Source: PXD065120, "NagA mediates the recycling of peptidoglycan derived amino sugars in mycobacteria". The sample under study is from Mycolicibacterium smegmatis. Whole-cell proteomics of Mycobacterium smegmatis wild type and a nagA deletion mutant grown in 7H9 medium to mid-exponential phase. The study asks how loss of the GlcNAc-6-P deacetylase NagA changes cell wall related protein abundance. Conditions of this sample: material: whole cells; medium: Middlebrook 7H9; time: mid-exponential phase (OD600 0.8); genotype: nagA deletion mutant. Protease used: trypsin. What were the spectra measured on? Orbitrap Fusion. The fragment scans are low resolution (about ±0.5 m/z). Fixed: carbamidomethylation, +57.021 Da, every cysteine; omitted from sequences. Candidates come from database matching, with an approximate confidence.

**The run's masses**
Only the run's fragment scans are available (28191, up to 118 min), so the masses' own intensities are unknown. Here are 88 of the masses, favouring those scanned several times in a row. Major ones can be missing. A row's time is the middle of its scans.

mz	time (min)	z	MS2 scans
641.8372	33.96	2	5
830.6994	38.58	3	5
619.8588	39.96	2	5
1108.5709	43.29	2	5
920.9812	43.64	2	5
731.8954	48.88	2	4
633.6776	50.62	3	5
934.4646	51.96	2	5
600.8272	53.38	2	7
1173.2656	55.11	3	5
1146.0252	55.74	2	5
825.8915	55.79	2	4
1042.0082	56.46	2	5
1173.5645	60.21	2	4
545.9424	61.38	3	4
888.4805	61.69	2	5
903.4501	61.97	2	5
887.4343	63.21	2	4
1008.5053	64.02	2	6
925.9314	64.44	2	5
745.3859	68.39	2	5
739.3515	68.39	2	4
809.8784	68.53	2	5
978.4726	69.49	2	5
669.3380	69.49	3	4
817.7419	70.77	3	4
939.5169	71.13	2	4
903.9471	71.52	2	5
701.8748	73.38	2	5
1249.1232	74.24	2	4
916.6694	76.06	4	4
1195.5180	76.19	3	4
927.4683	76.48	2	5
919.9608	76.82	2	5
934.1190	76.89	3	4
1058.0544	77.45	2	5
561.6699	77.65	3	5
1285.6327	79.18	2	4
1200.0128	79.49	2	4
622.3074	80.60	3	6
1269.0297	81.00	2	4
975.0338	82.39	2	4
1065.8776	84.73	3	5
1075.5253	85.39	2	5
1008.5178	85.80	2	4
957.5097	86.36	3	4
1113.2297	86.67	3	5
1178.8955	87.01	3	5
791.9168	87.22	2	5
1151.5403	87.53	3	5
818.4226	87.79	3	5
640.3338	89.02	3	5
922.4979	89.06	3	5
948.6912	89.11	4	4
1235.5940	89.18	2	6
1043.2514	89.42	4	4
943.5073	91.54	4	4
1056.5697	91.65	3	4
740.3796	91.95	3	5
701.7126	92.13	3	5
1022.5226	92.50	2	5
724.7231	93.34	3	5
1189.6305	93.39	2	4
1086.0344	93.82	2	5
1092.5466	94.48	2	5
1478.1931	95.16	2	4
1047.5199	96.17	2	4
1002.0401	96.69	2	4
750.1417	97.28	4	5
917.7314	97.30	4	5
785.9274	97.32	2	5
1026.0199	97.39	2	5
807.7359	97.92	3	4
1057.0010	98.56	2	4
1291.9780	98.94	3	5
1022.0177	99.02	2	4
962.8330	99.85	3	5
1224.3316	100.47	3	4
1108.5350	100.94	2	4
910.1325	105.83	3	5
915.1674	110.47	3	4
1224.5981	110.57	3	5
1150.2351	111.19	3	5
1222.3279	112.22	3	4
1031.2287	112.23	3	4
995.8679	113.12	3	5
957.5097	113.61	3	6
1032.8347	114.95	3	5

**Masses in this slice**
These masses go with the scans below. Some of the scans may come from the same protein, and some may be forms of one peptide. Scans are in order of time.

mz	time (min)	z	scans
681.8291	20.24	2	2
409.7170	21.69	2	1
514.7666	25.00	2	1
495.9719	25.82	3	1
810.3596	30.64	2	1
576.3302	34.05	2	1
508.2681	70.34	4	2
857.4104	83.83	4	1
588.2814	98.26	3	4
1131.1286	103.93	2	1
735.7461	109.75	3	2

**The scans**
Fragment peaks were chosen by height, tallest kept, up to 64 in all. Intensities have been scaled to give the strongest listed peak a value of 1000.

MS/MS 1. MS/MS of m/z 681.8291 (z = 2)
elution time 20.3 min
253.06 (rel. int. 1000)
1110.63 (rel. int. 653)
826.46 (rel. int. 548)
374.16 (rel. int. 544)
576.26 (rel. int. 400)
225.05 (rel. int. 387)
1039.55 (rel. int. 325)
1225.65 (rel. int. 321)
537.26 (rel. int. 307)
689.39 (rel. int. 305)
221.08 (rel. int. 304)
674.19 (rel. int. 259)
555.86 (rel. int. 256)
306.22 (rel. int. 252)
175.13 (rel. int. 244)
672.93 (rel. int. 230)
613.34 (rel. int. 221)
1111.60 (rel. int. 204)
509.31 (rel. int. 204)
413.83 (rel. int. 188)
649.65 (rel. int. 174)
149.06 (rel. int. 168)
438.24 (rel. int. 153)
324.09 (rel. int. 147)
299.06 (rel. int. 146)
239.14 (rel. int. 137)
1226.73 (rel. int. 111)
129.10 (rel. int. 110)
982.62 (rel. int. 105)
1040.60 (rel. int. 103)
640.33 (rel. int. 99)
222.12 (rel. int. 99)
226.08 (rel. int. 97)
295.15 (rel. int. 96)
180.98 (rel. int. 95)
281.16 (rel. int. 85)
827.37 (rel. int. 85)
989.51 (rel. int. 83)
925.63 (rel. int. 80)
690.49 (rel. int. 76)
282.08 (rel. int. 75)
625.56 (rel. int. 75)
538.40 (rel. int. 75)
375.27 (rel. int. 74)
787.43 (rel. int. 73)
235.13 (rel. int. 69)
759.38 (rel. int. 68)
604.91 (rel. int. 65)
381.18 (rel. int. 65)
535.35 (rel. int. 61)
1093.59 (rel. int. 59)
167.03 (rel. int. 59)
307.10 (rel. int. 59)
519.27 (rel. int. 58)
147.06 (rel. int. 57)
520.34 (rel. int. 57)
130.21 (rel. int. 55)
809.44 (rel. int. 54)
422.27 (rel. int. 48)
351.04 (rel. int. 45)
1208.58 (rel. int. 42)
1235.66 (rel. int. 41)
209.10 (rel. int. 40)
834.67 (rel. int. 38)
Peak labels:
175.13  y1
225.05  a2
235.13  b2-H2O
253.06  b2
306.22  b3-H2O
324.09  b3
374.16  y3
375.27  y3 13C
381.18  b4
413.83  y7++
438.24  b5
509.31  a6
519.27  b6-H2O
537.26  b6
538.40  b6 13C
555.86  y11++
576.26  y5
613.34  y12++
672.93  p-H2O++
674.19  b7
689.39  y6
690.49  y6 13C
759.38  a8
787.43  b8
809.44  y7-NH3
826.46  y7
827.37  y7 13C
925.63  y8
982.62  y9
989.51  b10
1039.55  y10
1040.60  y10 13C
1093.59  y11-NH3
1110.63  y11
1111.60  y11 13C
1208.58  y12-NH3
1225.65  y12
1226.73  y12 13C
Peptide call: HDAGGVHISDAQR
Confidence: 0.99
Source protein: Arginine deiminase (arcA, I7GE59)

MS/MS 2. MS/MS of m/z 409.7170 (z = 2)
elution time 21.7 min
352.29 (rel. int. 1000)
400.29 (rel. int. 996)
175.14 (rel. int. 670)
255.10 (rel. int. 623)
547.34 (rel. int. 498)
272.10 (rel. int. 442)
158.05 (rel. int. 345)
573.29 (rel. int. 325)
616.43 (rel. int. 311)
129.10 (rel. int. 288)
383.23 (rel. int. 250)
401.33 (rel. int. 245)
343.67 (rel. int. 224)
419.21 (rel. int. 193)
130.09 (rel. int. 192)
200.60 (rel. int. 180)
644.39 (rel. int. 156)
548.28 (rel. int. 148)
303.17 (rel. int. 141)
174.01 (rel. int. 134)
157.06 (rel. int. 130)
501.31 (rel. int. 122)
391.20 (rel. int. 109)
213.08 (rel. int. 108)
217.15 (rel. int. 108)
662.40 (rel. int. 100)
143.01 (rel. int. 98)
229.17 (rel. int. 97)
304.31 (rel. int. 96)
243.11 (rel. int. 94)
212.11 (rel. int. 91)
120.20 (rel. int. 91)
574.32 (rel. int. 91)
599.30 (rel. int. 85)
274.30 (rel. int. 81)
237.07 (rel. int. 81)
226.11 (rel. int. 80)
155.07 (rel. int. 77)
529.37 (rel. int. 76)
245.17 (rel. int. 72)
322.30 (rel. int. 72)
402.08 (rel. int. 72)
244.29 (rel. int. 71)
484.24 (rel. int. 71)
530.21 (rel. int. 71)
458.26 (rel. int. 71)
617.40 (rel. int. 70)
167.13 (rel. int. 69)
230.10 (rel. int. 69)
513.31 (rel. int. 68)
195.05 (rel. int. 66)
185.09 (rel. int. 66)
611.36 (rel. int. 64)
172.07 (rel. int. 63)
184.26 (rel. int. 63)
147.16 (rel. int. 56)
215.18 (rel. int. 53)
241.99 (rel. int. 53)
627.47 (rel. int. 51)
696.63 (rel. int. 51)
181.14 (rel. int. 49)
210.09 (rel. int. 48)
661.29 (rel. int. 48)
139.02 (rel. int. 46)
Peak labels:
120.20  imm(F)
157.06  y1-H2O
175.14  y1
200.60  y4++
229.17  y2-NH3
255.10  b2-NH3
272.10  b2
274.30  y5++
303.17  y3
352.29  y6++
383.23  y4-NH3
391.20  a3
400.29  y4
401.33  y4 13C
419.21  b3
547.34  y5
548.28  y5 13C
573.29  b5
574.32  b5 13C
644.39  b6
Peptide call: DRFPGAR
Confidence: 0.99
Source protein: HAD-superfamily hydrolase, subfamily IIA (MSMEI_0846, I7G2K2)

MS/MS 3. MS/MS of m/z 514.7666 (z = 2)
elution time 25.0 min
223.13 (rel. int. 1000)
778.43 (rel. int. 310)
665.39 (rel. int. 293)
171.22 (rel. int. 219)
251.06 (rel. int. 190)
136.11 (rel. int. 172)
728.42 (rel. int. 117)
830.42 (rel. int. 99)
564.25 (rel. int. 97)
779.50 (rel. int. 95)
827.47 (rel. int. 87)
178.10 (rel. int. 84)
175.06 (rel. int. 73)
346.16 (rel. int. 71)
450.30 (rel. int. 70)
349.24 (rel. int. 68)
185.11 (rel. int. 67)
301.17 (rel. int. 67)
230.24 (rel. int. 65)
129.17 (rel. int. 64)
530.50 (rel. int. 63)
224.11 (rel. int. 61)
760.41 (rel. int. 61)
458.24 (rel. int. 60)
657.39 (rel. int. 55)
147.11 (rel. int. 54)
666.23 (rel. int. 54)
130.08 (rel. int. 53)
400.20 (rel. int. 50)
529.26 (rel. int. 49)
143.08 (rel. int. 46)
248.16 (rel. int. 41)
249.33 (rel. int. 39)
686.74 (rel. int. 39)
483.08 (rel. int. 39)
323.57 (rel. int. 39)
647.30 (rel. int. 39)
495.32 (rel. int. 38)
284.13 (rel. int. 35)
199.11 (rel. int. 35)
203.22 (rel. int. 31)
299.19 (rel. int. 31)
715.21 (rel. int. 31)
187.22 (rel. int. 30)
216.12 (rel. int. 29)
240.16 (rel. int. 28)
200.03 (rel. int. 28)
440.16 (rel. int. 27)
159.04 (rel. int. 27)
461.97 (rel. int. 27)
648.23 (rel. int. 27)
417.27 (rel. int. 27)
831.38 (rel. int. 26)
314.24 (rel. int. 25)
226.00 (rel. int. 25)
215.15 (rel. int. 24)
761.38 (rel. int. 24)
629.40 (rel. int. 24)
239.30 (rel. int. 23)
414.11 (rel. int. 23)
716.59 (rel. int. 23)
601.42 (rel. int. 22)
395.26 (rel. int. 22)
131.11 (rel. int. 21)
Peak labels:
136.11  imm(Y)
147.11  y1
223.13  a2
230.24  y2-H2O
248.16  y2
251.06  b2
346.16  b3-H2O
349.24  y3
450.30  y4
564.25  y5
647.30  y6-H2O
665.39  y6
666.23  y6 13C
760.41  y7-H2O
778.43  y7
779.50  y7 13C
Peptide call: SYLTNTTTK
Confidence: 0.99
Source protein: HAD-superfamily hydrolase, subfamily IIA (MSMEI_0846, I7G2K2)

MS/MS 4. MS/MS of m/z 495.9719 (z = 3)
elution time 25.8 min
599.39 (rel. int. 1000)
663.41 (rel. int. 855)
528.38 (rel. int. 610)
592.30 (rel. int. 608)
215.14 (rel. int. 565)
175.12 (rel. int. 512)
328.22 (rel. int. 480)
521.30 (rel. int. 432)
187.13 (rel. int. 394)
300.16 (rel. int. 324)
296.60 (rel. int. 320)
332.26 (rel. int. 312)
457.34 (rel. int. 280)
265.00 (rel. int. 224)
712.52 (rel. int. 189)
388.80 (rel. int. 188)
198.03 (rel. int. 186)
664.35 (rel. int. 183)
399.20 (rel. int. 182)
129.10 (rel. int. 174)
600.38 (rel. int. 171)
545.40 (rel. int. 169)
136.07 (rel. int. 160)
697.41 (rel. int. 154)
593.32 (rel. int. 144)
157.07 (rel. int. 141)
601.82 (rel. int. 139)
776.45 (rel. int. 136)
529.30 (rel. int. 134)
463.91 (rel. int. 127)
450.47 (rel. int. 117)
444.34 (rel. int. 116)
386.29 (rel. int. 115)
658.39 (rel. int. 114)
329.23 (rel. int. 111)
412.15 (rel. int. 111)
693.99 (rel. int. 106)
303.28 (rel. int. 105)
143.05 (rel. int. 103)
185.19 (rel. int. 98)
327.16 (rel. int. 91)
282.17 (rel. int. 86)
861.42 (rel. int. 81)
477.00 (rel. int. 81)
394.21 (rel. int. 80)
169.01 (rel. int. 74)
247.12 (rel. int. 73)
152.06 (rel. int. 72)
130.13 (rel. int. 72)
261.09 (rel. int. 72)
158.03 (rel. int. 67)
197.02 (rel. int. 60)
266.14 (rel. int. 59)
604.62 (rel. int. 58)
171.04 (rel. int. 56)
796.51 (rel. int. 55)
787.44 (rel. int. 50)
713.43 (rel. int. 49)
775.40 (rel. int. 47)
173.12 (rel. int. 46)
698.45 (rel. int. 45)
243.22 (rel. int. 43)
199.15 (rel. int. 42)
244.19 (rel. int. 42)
Peak labels:
152.06  y2++
157.07  y1-H2O
171.04  b2
175.12  y1
303.28  y2
394.21  b7++
399.20  y7++ or y3-NH3
477.00  y8++
545.40  y4 or y9++
592.30  b11++
601.82  y10++
658.39  y11++
693.99  y12++
787.44  b7
796.51  y7
Peptide call: VAILHRPGPELKR
Confidence: 0.99
Source protein: Arginine deiminase (arcA, I7GE59)

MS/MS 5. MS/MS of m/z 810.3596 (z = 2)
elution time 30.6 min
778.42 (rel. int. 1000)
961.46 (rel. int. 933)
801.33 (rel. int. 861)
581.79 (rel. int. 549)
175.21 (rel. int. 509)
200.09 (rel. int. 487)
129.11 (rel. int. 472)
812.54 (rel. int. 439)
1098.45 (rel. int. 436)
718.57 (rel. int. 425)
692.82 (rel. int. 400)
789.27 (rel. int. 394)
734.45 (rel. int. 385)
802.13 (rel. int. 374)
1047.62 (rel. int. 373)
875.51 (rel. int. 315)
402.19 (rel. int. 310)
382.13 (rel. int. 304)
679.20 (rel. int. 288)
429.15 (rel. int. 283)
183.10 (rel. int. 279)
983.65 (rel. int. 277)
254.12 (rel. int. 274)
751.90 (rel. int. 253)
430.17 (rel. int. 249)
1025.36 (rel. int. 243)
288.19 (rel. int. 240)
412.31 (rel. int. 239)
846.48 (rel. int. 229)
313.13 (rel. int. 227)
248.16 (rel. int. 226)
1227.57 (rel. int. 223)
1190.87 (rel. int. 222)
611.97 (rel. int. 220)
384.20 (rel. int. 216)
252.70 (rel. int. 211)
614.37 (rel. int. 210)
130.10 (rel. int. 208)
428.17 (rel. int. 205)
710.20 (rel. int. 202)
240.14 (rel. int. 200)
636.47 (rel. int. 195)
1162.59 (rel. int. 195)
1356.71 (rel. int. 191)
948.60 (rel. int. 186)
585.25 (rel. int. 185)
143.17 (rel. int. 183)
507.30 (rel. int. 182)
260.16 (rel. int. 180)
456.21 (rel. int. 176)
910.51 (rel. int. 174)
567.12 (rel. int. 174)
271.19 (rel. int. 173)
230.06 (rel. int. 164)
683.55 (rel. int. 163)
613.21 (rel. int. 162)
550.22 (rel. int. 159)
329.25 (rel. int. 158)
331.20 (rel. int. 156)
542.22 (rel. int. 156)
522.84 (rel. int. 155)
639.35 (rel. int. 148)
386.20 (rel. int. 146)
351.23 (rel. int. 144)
Peak labels:
175.21  y1
183.10  b2-NH3
200.09  b2
271.19  y2-NH3
288.19  y2
329.25  b3
567.12  a5
581.79  y9++
710.20  b6
801.33  p-H2O++
910.51  y7
1025.36  y8
1162.59  y9
Peptide call: AQEEHDQFAEM[+15.9949]LR
Confidence: 0.99
Source protein: Arginine deiminase (arcA, I7GE59)

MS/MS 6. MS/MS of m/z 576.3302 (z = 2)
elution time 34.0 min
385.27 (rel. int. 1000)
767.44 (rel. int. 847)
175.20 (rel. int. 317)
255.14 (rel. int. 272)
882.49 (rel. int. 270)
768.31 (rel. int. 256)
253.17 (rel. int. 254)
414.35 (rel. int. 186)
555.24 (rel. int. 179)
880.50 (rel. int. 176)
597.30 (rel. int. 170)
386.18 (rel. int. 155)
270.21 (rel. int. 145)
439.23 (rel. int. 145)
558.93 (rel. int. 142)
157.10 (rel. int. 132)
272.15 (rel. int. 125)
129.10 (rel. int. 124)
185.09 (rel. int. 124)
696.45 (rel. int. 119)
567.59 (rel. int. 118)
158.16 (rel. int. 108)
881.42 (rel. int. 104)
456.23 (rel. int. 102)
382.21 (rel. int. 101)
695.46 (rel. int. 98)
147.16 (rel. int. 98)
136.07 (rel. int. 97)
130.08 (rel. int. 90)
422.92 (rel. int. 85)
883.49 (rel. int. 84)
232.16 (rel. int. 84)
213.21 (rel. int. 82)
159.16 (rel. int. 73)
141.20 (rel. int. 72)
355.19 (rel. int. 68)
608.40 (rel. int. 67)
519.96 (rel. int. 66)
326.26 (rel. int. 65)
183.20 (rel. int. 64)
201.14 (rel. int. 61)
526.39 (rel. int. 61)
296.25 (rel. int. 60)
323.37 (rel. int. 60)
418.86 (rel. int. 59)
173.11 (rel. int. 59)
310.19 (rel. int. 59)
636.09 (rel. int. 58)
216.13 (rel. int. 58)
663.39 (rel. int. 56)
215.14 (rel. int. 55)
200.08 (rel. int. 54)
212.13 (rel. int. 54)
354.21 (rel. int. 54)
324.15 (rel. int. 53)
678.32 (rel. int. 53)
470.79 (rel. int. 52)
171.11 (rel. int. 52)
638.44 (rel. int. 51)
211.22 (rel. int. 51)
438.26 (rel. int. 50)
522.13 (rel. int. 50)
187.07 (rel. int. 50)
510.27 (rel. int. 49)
Peak labels:
157.10  y1-H2O
175.20  y1
253.17  b2-NH3
255.14  y2-NH3
270.21  b2
272.15  y2
310.19  b3-NH3
385.27  y3
386.18  y3 13C
438.26  b4-H2O
439.23  b4-NH3
456.23  b4
519.96  y9++
555.24  b5
567.59  p-H2O++
597.30  y5
678.32  y6-H2O
696.45  y6
767.44  b7
768.31  b7 13C
880.50  b8
881.42  b8 13C
882.49  y8
883.49  y8 13C
Peptide call: LRGEVPDLPR
Confidence: 0.99
Source protein: Uncharacterized protein (MSMEG_3595, A0QYB0)

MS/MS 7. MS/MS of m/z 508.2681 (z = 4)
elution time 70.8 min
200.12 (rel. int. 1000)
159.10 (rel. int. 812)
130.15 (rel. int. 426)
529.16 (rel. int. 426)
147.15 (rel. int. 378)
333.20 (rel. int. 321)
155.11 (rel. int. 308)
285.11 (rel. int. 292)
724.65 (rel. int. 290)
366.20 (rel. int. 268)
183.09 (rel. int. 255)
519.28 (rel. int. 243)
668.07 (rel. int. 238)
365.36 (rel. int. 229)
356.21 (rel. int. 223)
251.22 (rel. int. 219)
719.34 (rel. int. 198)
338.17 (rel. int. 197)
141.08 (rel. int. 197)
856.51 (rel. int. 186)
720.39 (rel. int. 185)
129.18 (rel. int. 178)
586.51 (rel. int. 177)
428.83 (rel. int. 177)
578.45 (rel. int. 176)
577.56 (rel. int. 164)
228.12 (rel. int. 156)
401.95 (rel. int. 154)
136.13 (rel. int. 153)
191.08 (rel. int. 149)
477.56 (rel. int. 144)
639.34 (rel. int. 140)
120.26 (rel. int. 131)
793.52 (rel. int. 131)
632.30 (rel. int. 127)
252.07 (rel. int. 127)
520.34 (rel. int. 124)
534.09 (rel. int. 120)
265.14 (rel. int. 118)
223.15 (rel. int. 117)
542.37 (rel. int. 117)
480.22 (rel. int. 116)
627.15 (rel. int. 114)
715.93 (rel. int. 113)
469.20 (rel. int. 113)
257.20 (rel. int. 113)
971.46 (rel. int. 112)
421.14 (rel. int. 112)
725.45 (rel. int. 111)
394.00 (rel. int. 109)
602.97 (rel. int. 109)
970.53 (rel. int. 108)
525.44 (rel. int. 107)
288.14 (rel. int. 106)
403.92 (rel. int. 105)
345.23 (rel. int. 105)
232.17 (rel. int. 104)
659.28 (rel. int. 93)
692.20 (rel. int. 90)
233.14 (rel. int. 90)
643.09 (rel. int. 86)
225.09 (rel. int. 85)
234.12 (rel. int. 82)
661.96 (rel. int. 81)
Peak labels:
147.15  y1
159.10  imm(W)
200.12  a2
228.12  b2
333.20  y2
428.83  y6++
519.28  y3
529.16  y13+++
542.37  y8++
632.30  y4
668.07  y11++
719.34  y5
724.65  y12++
856.51  y6
970.53  y7
Peptide call: NLAFHLGGHINHSIWWK
Confidence: 0.99
Source protein: Superoxide dismutase [Mn] (sodA, A0R652)

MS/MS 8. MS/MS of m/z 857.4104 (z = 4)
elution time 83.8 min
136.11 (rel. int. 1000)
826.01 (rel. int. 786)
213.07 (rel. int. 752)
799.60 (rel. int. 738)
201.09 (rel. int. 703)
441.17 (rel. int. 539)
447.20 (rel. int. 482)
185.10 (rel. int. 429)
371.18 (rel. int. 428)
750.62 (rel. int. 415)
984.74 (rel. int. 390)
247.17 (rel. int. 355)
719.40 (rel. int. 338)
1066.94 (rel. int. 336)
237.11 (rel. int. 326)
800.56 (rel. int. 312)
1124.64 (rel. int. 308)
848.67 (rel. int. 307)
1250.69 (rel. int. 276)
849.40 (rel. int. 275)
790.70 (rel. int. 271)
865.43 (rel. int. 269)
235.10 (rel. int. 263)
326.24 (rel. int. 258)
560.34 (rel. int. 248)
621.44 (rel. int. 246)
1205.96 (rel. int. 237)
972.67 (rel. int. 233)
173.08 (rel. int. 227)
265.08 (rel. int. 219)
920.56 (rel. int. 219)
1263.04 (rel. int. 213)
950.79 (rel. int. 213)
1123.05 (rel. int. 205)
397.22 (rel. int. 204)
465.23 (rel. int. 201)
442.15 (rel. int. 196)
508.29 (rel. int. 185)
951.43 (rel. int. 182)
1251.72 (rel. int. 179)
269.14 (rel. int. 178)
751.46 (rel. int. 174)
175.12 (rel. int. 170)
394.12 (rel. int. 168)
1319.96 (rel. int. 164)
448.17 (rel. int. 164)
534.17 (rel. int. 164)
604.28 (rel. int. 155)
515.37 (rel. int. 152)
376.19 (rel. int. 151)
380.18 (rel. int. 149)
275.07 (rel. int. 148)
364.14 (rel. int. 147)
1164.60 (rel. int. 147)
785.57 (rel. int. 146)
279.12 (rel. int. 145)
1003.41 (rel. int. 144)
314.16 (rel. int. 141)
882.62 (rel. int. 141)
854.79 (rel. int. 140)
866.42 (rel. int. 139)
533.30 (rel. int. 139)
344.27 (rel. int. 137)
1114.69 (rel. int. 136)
Peak labels:
136.11  imm(Y)
173.08  a2
201.09  b2
364.14  b3
371.18  y3
447.20  b4-H2O
448.17  b4-H2O 13C
465.23  b4
508.29  y4
560.34  b5-H2O
604.28  y5-NH3
621.44  y5
750.62  y6
751.46  y6 13C
799.60  y14++
865.43  y7
866.42  y7 13C
920.56  y16++
950.79  y25+++
984.74  y18++
1114.69  y20-H2O++
1250.69  y11
1251.72  y11 13C
1263.04  y22++
Peptide call: AEYTLPDLDYDYGALEPHISGQIN[+0.9840]ELHHSK
Confidence: 0.80
Next best: something unlisted (0.20)
Source protein: Superoxide dismutase [Mn] (sodA, A0R652), if the peptide is right

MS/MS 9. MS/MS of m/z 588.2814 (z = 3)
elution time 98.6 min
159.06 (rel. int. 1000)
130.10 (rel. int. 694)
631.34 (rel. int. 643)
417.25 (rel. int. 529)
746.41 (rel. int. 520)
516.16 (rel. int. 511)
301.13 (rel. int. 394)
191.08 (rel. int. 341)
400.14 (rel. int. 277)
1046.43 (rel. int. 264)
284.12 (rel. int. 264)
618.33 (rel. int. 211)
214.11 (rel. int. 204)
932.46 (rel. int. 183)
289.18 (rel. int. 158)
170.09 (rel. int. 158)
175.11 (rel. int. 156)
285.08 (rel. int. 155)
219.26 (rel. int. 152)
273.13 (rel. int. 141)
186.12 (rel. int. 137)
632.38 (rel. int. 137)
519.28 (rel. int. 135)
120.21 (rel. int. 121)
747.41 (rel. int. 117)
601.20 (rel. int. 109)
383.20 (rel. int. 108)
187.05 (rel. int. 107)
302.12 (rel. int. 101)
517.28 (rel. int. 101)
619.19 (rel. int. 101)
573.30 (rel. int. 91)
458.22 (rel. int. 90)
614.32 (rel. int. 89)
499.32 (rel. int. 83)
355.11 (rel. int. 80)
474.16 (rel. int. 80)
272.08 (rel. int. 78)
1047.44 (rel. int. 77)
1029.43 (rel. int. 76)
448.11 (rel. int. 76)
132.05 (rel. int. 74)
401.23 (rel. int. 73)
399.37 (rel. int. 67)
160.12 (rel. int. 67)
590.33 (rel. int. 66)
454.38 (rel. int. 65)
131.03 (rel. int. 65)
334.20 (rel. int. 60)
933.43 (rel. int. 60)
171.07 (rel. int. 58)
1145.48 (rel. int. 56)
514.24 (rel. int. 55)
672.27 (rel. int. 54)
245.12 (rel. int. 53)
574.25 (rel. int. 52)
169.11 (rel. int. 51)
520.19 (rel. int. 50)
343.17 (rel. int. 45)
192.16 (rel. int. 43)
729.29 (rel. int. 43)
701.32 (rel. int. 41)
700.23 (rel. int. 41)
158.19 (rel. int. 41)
Peak labels:
120.21  imm(F)
158.19  y1-NH3
159.06  imm(W)
175.11  y1
191.08  a2
219.26  b2
272.08  y2-NH3
289.18  y2
400.14  y3-NH3
401.23  y3-NH3 13C
417.25  y3
499.32  y4-NH3
516.16  y4
517.28  y4 13C
519.28  b4
520.19  b4 13C
573.30  y9++
590.33  a5
618.33  b5
619.19  b5 13C
631.34  y5
632.38  y5 13C
746.41  y6
747.41  y6 13C
932.46  y7
933.43  y7 13C
1029.43  y8-NH3
1046.43  y8
1047.44  y8 13C
1145.48  y9
Peptide call: AFWNVVNWDDVQNR
Confidence: 0.99
Source protein: Superoxide dismutase [Mn] (sodA, A0R652)

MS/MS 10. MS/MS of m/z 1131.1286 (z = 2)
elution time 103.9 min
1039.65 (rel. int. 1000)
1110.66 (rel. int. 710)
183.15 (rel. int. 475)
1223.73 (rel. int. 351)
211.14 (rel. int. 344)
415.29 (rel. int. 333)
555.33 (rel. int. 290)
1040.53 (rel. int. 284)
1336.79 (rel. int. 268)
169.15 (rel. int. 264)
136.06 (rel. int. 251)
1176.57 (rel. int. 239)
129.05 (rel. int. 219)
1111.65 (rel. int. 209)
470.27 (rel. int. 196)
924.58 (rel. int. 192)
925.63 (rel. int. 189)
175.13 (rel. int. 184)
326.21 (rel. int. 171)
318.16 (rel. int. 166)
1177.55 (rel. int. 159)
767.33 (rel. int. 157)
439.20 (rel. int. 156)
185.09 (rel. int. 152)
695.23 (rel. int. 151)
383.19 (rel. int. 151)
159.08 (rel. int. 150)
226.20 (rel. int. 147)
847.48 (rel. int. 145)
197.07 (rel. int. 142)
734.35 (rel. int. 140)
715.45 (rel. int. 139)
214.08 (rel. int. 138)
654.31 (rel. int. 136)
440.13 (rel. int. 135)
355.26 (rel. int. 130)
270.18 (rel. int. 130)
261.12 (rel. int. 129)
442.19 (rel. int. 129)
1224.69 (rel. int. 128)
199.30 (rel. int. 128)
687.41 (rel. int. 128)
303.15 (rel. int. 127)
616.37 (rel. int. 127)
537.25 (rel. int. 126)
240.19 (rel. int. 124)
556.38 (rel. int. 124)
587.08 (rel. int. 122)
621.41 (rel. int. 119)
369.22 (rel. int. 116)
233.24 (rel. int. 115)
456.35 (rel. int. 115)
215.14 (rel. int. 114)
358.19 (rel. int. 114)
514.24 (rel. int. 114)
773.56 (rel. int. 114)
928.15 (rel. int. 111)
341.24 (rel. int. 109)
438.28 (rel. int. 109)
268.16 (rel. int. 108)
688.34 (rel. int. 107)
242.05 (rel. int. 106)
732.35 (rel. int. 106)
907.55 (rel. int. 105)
Peak labels:
159.08  b2
175.13  y1
355.26  b4
456.35  a5
616.37  y6
687.41  y7
695.23  b8-H2O
907.55  b10-H2O
924.58  y10-H2O
1039.65  y11
1040.53  y11 13C
1110.66  y12
1111.65  y12 13C
1223.73  y13
1224.69  y13 13C
1336.79  y14
Peptide call: SAPVEGGDVLLLAPGVVAVGVGER
Confidence: 0.90
Source protein: Arginine deiminase (arcA, I7GE59)

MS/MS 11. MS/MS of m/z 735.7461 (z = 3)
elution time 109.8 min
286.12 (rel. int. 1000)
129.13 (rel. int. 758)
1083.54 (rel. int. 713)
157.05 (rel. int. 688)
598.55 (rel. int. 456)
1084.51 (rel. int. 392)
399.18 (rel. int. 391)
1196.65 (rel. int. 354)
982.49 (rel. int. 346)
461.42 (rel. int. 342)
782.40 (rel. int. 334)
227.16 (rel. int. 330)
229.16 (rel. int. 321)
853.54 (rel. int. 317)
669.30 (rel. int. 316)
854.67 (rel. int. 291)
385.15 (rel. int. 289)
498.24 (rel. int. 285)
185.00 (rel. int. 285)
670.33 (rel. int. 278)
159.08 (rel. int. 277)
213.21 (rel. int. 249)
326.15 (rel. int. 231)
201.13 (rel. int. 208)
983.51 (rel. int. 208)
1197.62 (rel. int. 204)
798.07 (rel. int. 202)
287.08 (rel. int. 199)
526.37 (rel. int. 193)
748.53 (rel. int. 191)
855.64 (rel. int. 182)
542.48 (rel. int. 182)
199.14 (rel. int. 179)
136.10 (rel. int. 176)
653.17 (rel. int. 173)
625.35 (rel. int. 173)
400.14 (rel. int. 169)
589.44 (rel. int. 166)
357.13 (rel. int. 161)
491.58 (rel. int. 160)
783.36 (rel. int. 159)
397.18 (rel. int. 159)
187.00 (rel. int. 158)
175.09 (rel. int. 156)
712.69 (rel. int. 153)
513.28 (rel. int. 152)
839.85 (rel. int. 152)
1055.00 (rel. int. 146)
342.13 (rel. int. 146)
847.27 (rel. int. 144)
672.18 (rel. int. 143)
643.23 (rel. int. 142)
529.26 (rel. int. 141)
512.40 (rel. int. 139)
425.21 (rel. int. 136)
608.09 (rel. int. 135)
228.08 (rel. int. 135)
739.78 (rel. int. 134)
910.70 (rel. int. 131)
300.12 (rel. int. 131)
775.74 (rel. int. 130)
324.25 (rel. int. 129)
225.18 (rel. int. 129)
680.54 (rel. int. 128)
Peak labels:
129.13  a2
157.05  b2
159.08  y3++
175.09  y1
229.16  y2-NH3
286.12  b3
300.12  y3-NH3 or y6++
357.13  y4-NH3 or a4
385.15  b4
461.42  y5
498.24  b5
542.48  y11++
598.55  y12++
669.30  y7
712.69  b14++ or y14++
748.53  y15++
782.40  y8
783.36  y8 13C
798.07  y16++
853.54  y9
982.49  y10
983.51  y10 13C
1083.54  y11
1084.51  y11 13C
1196.65  y12
1197.62  y12 13C
Peptide call: GVEVLLVADLLTEALAHSGAAR
Confidence: 0.99
Source protein: Arginine deiminase (arcA, I7GE59)

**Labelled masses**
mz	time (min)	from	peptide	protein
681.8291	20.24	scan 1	HDAGGVHISDAQR	arcA
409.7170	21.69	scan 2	DRFPGAR	HAD-superfamily hydrolase, subfamily IIA (I7G2K2)
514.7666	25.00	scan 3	SYLTNTTTK	HAD-superfamily hydrolase, subfamily IIA (I7G2K2)
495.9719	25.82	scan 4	VAILHRPGPELKR	arcA
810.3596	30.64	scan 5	AQEEHDQFAEM[+15.9949]LR	arcA
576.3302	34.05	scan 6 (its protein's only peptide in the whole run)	LRGEVPDLPR	Uncharacterized protein (A0QYB0) (rests on one peptide)
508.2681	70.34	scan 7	NLAFHLGGHINHSIWWK	sodA
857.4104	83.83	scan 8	AEYTLPDLDYDYGALEPHISGQIN[+0.9840]ELHHSK (uncertain)	sodA, if the peptide is right
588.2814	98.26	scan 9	AFWNVVNWDDVQNR	sodA
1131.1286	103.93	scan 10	SAPVEGGDVLLLAPGVVAVGVGER	arcA
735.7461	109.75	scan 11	GVEVLLVADLLTEALAHSGAAR	arcA

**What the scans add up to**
- Scans 1, 4, 5, 10 and 11: 5 peptides of Arginine deiminase (arcA, I7GE59). These scans cover residues 17-29, 49-61, 64-85, 210-233 and 298-310 of its 402 residues.
- Scans 2 and 3: 2 peptides of HAD-superfamily hydrolase, subfamily IIA (MSMEI_0846, I7G2K2). These scans cover residues 39-47 and 81-87 of its 271 residues.
- Scans 7 and 9: 2 peptides of Superoxide dismutase [Mn] (sodA, A0R652). These scans cover residues 65-81 and 180-193 of its 207 residues. Scan 8 may belong here too.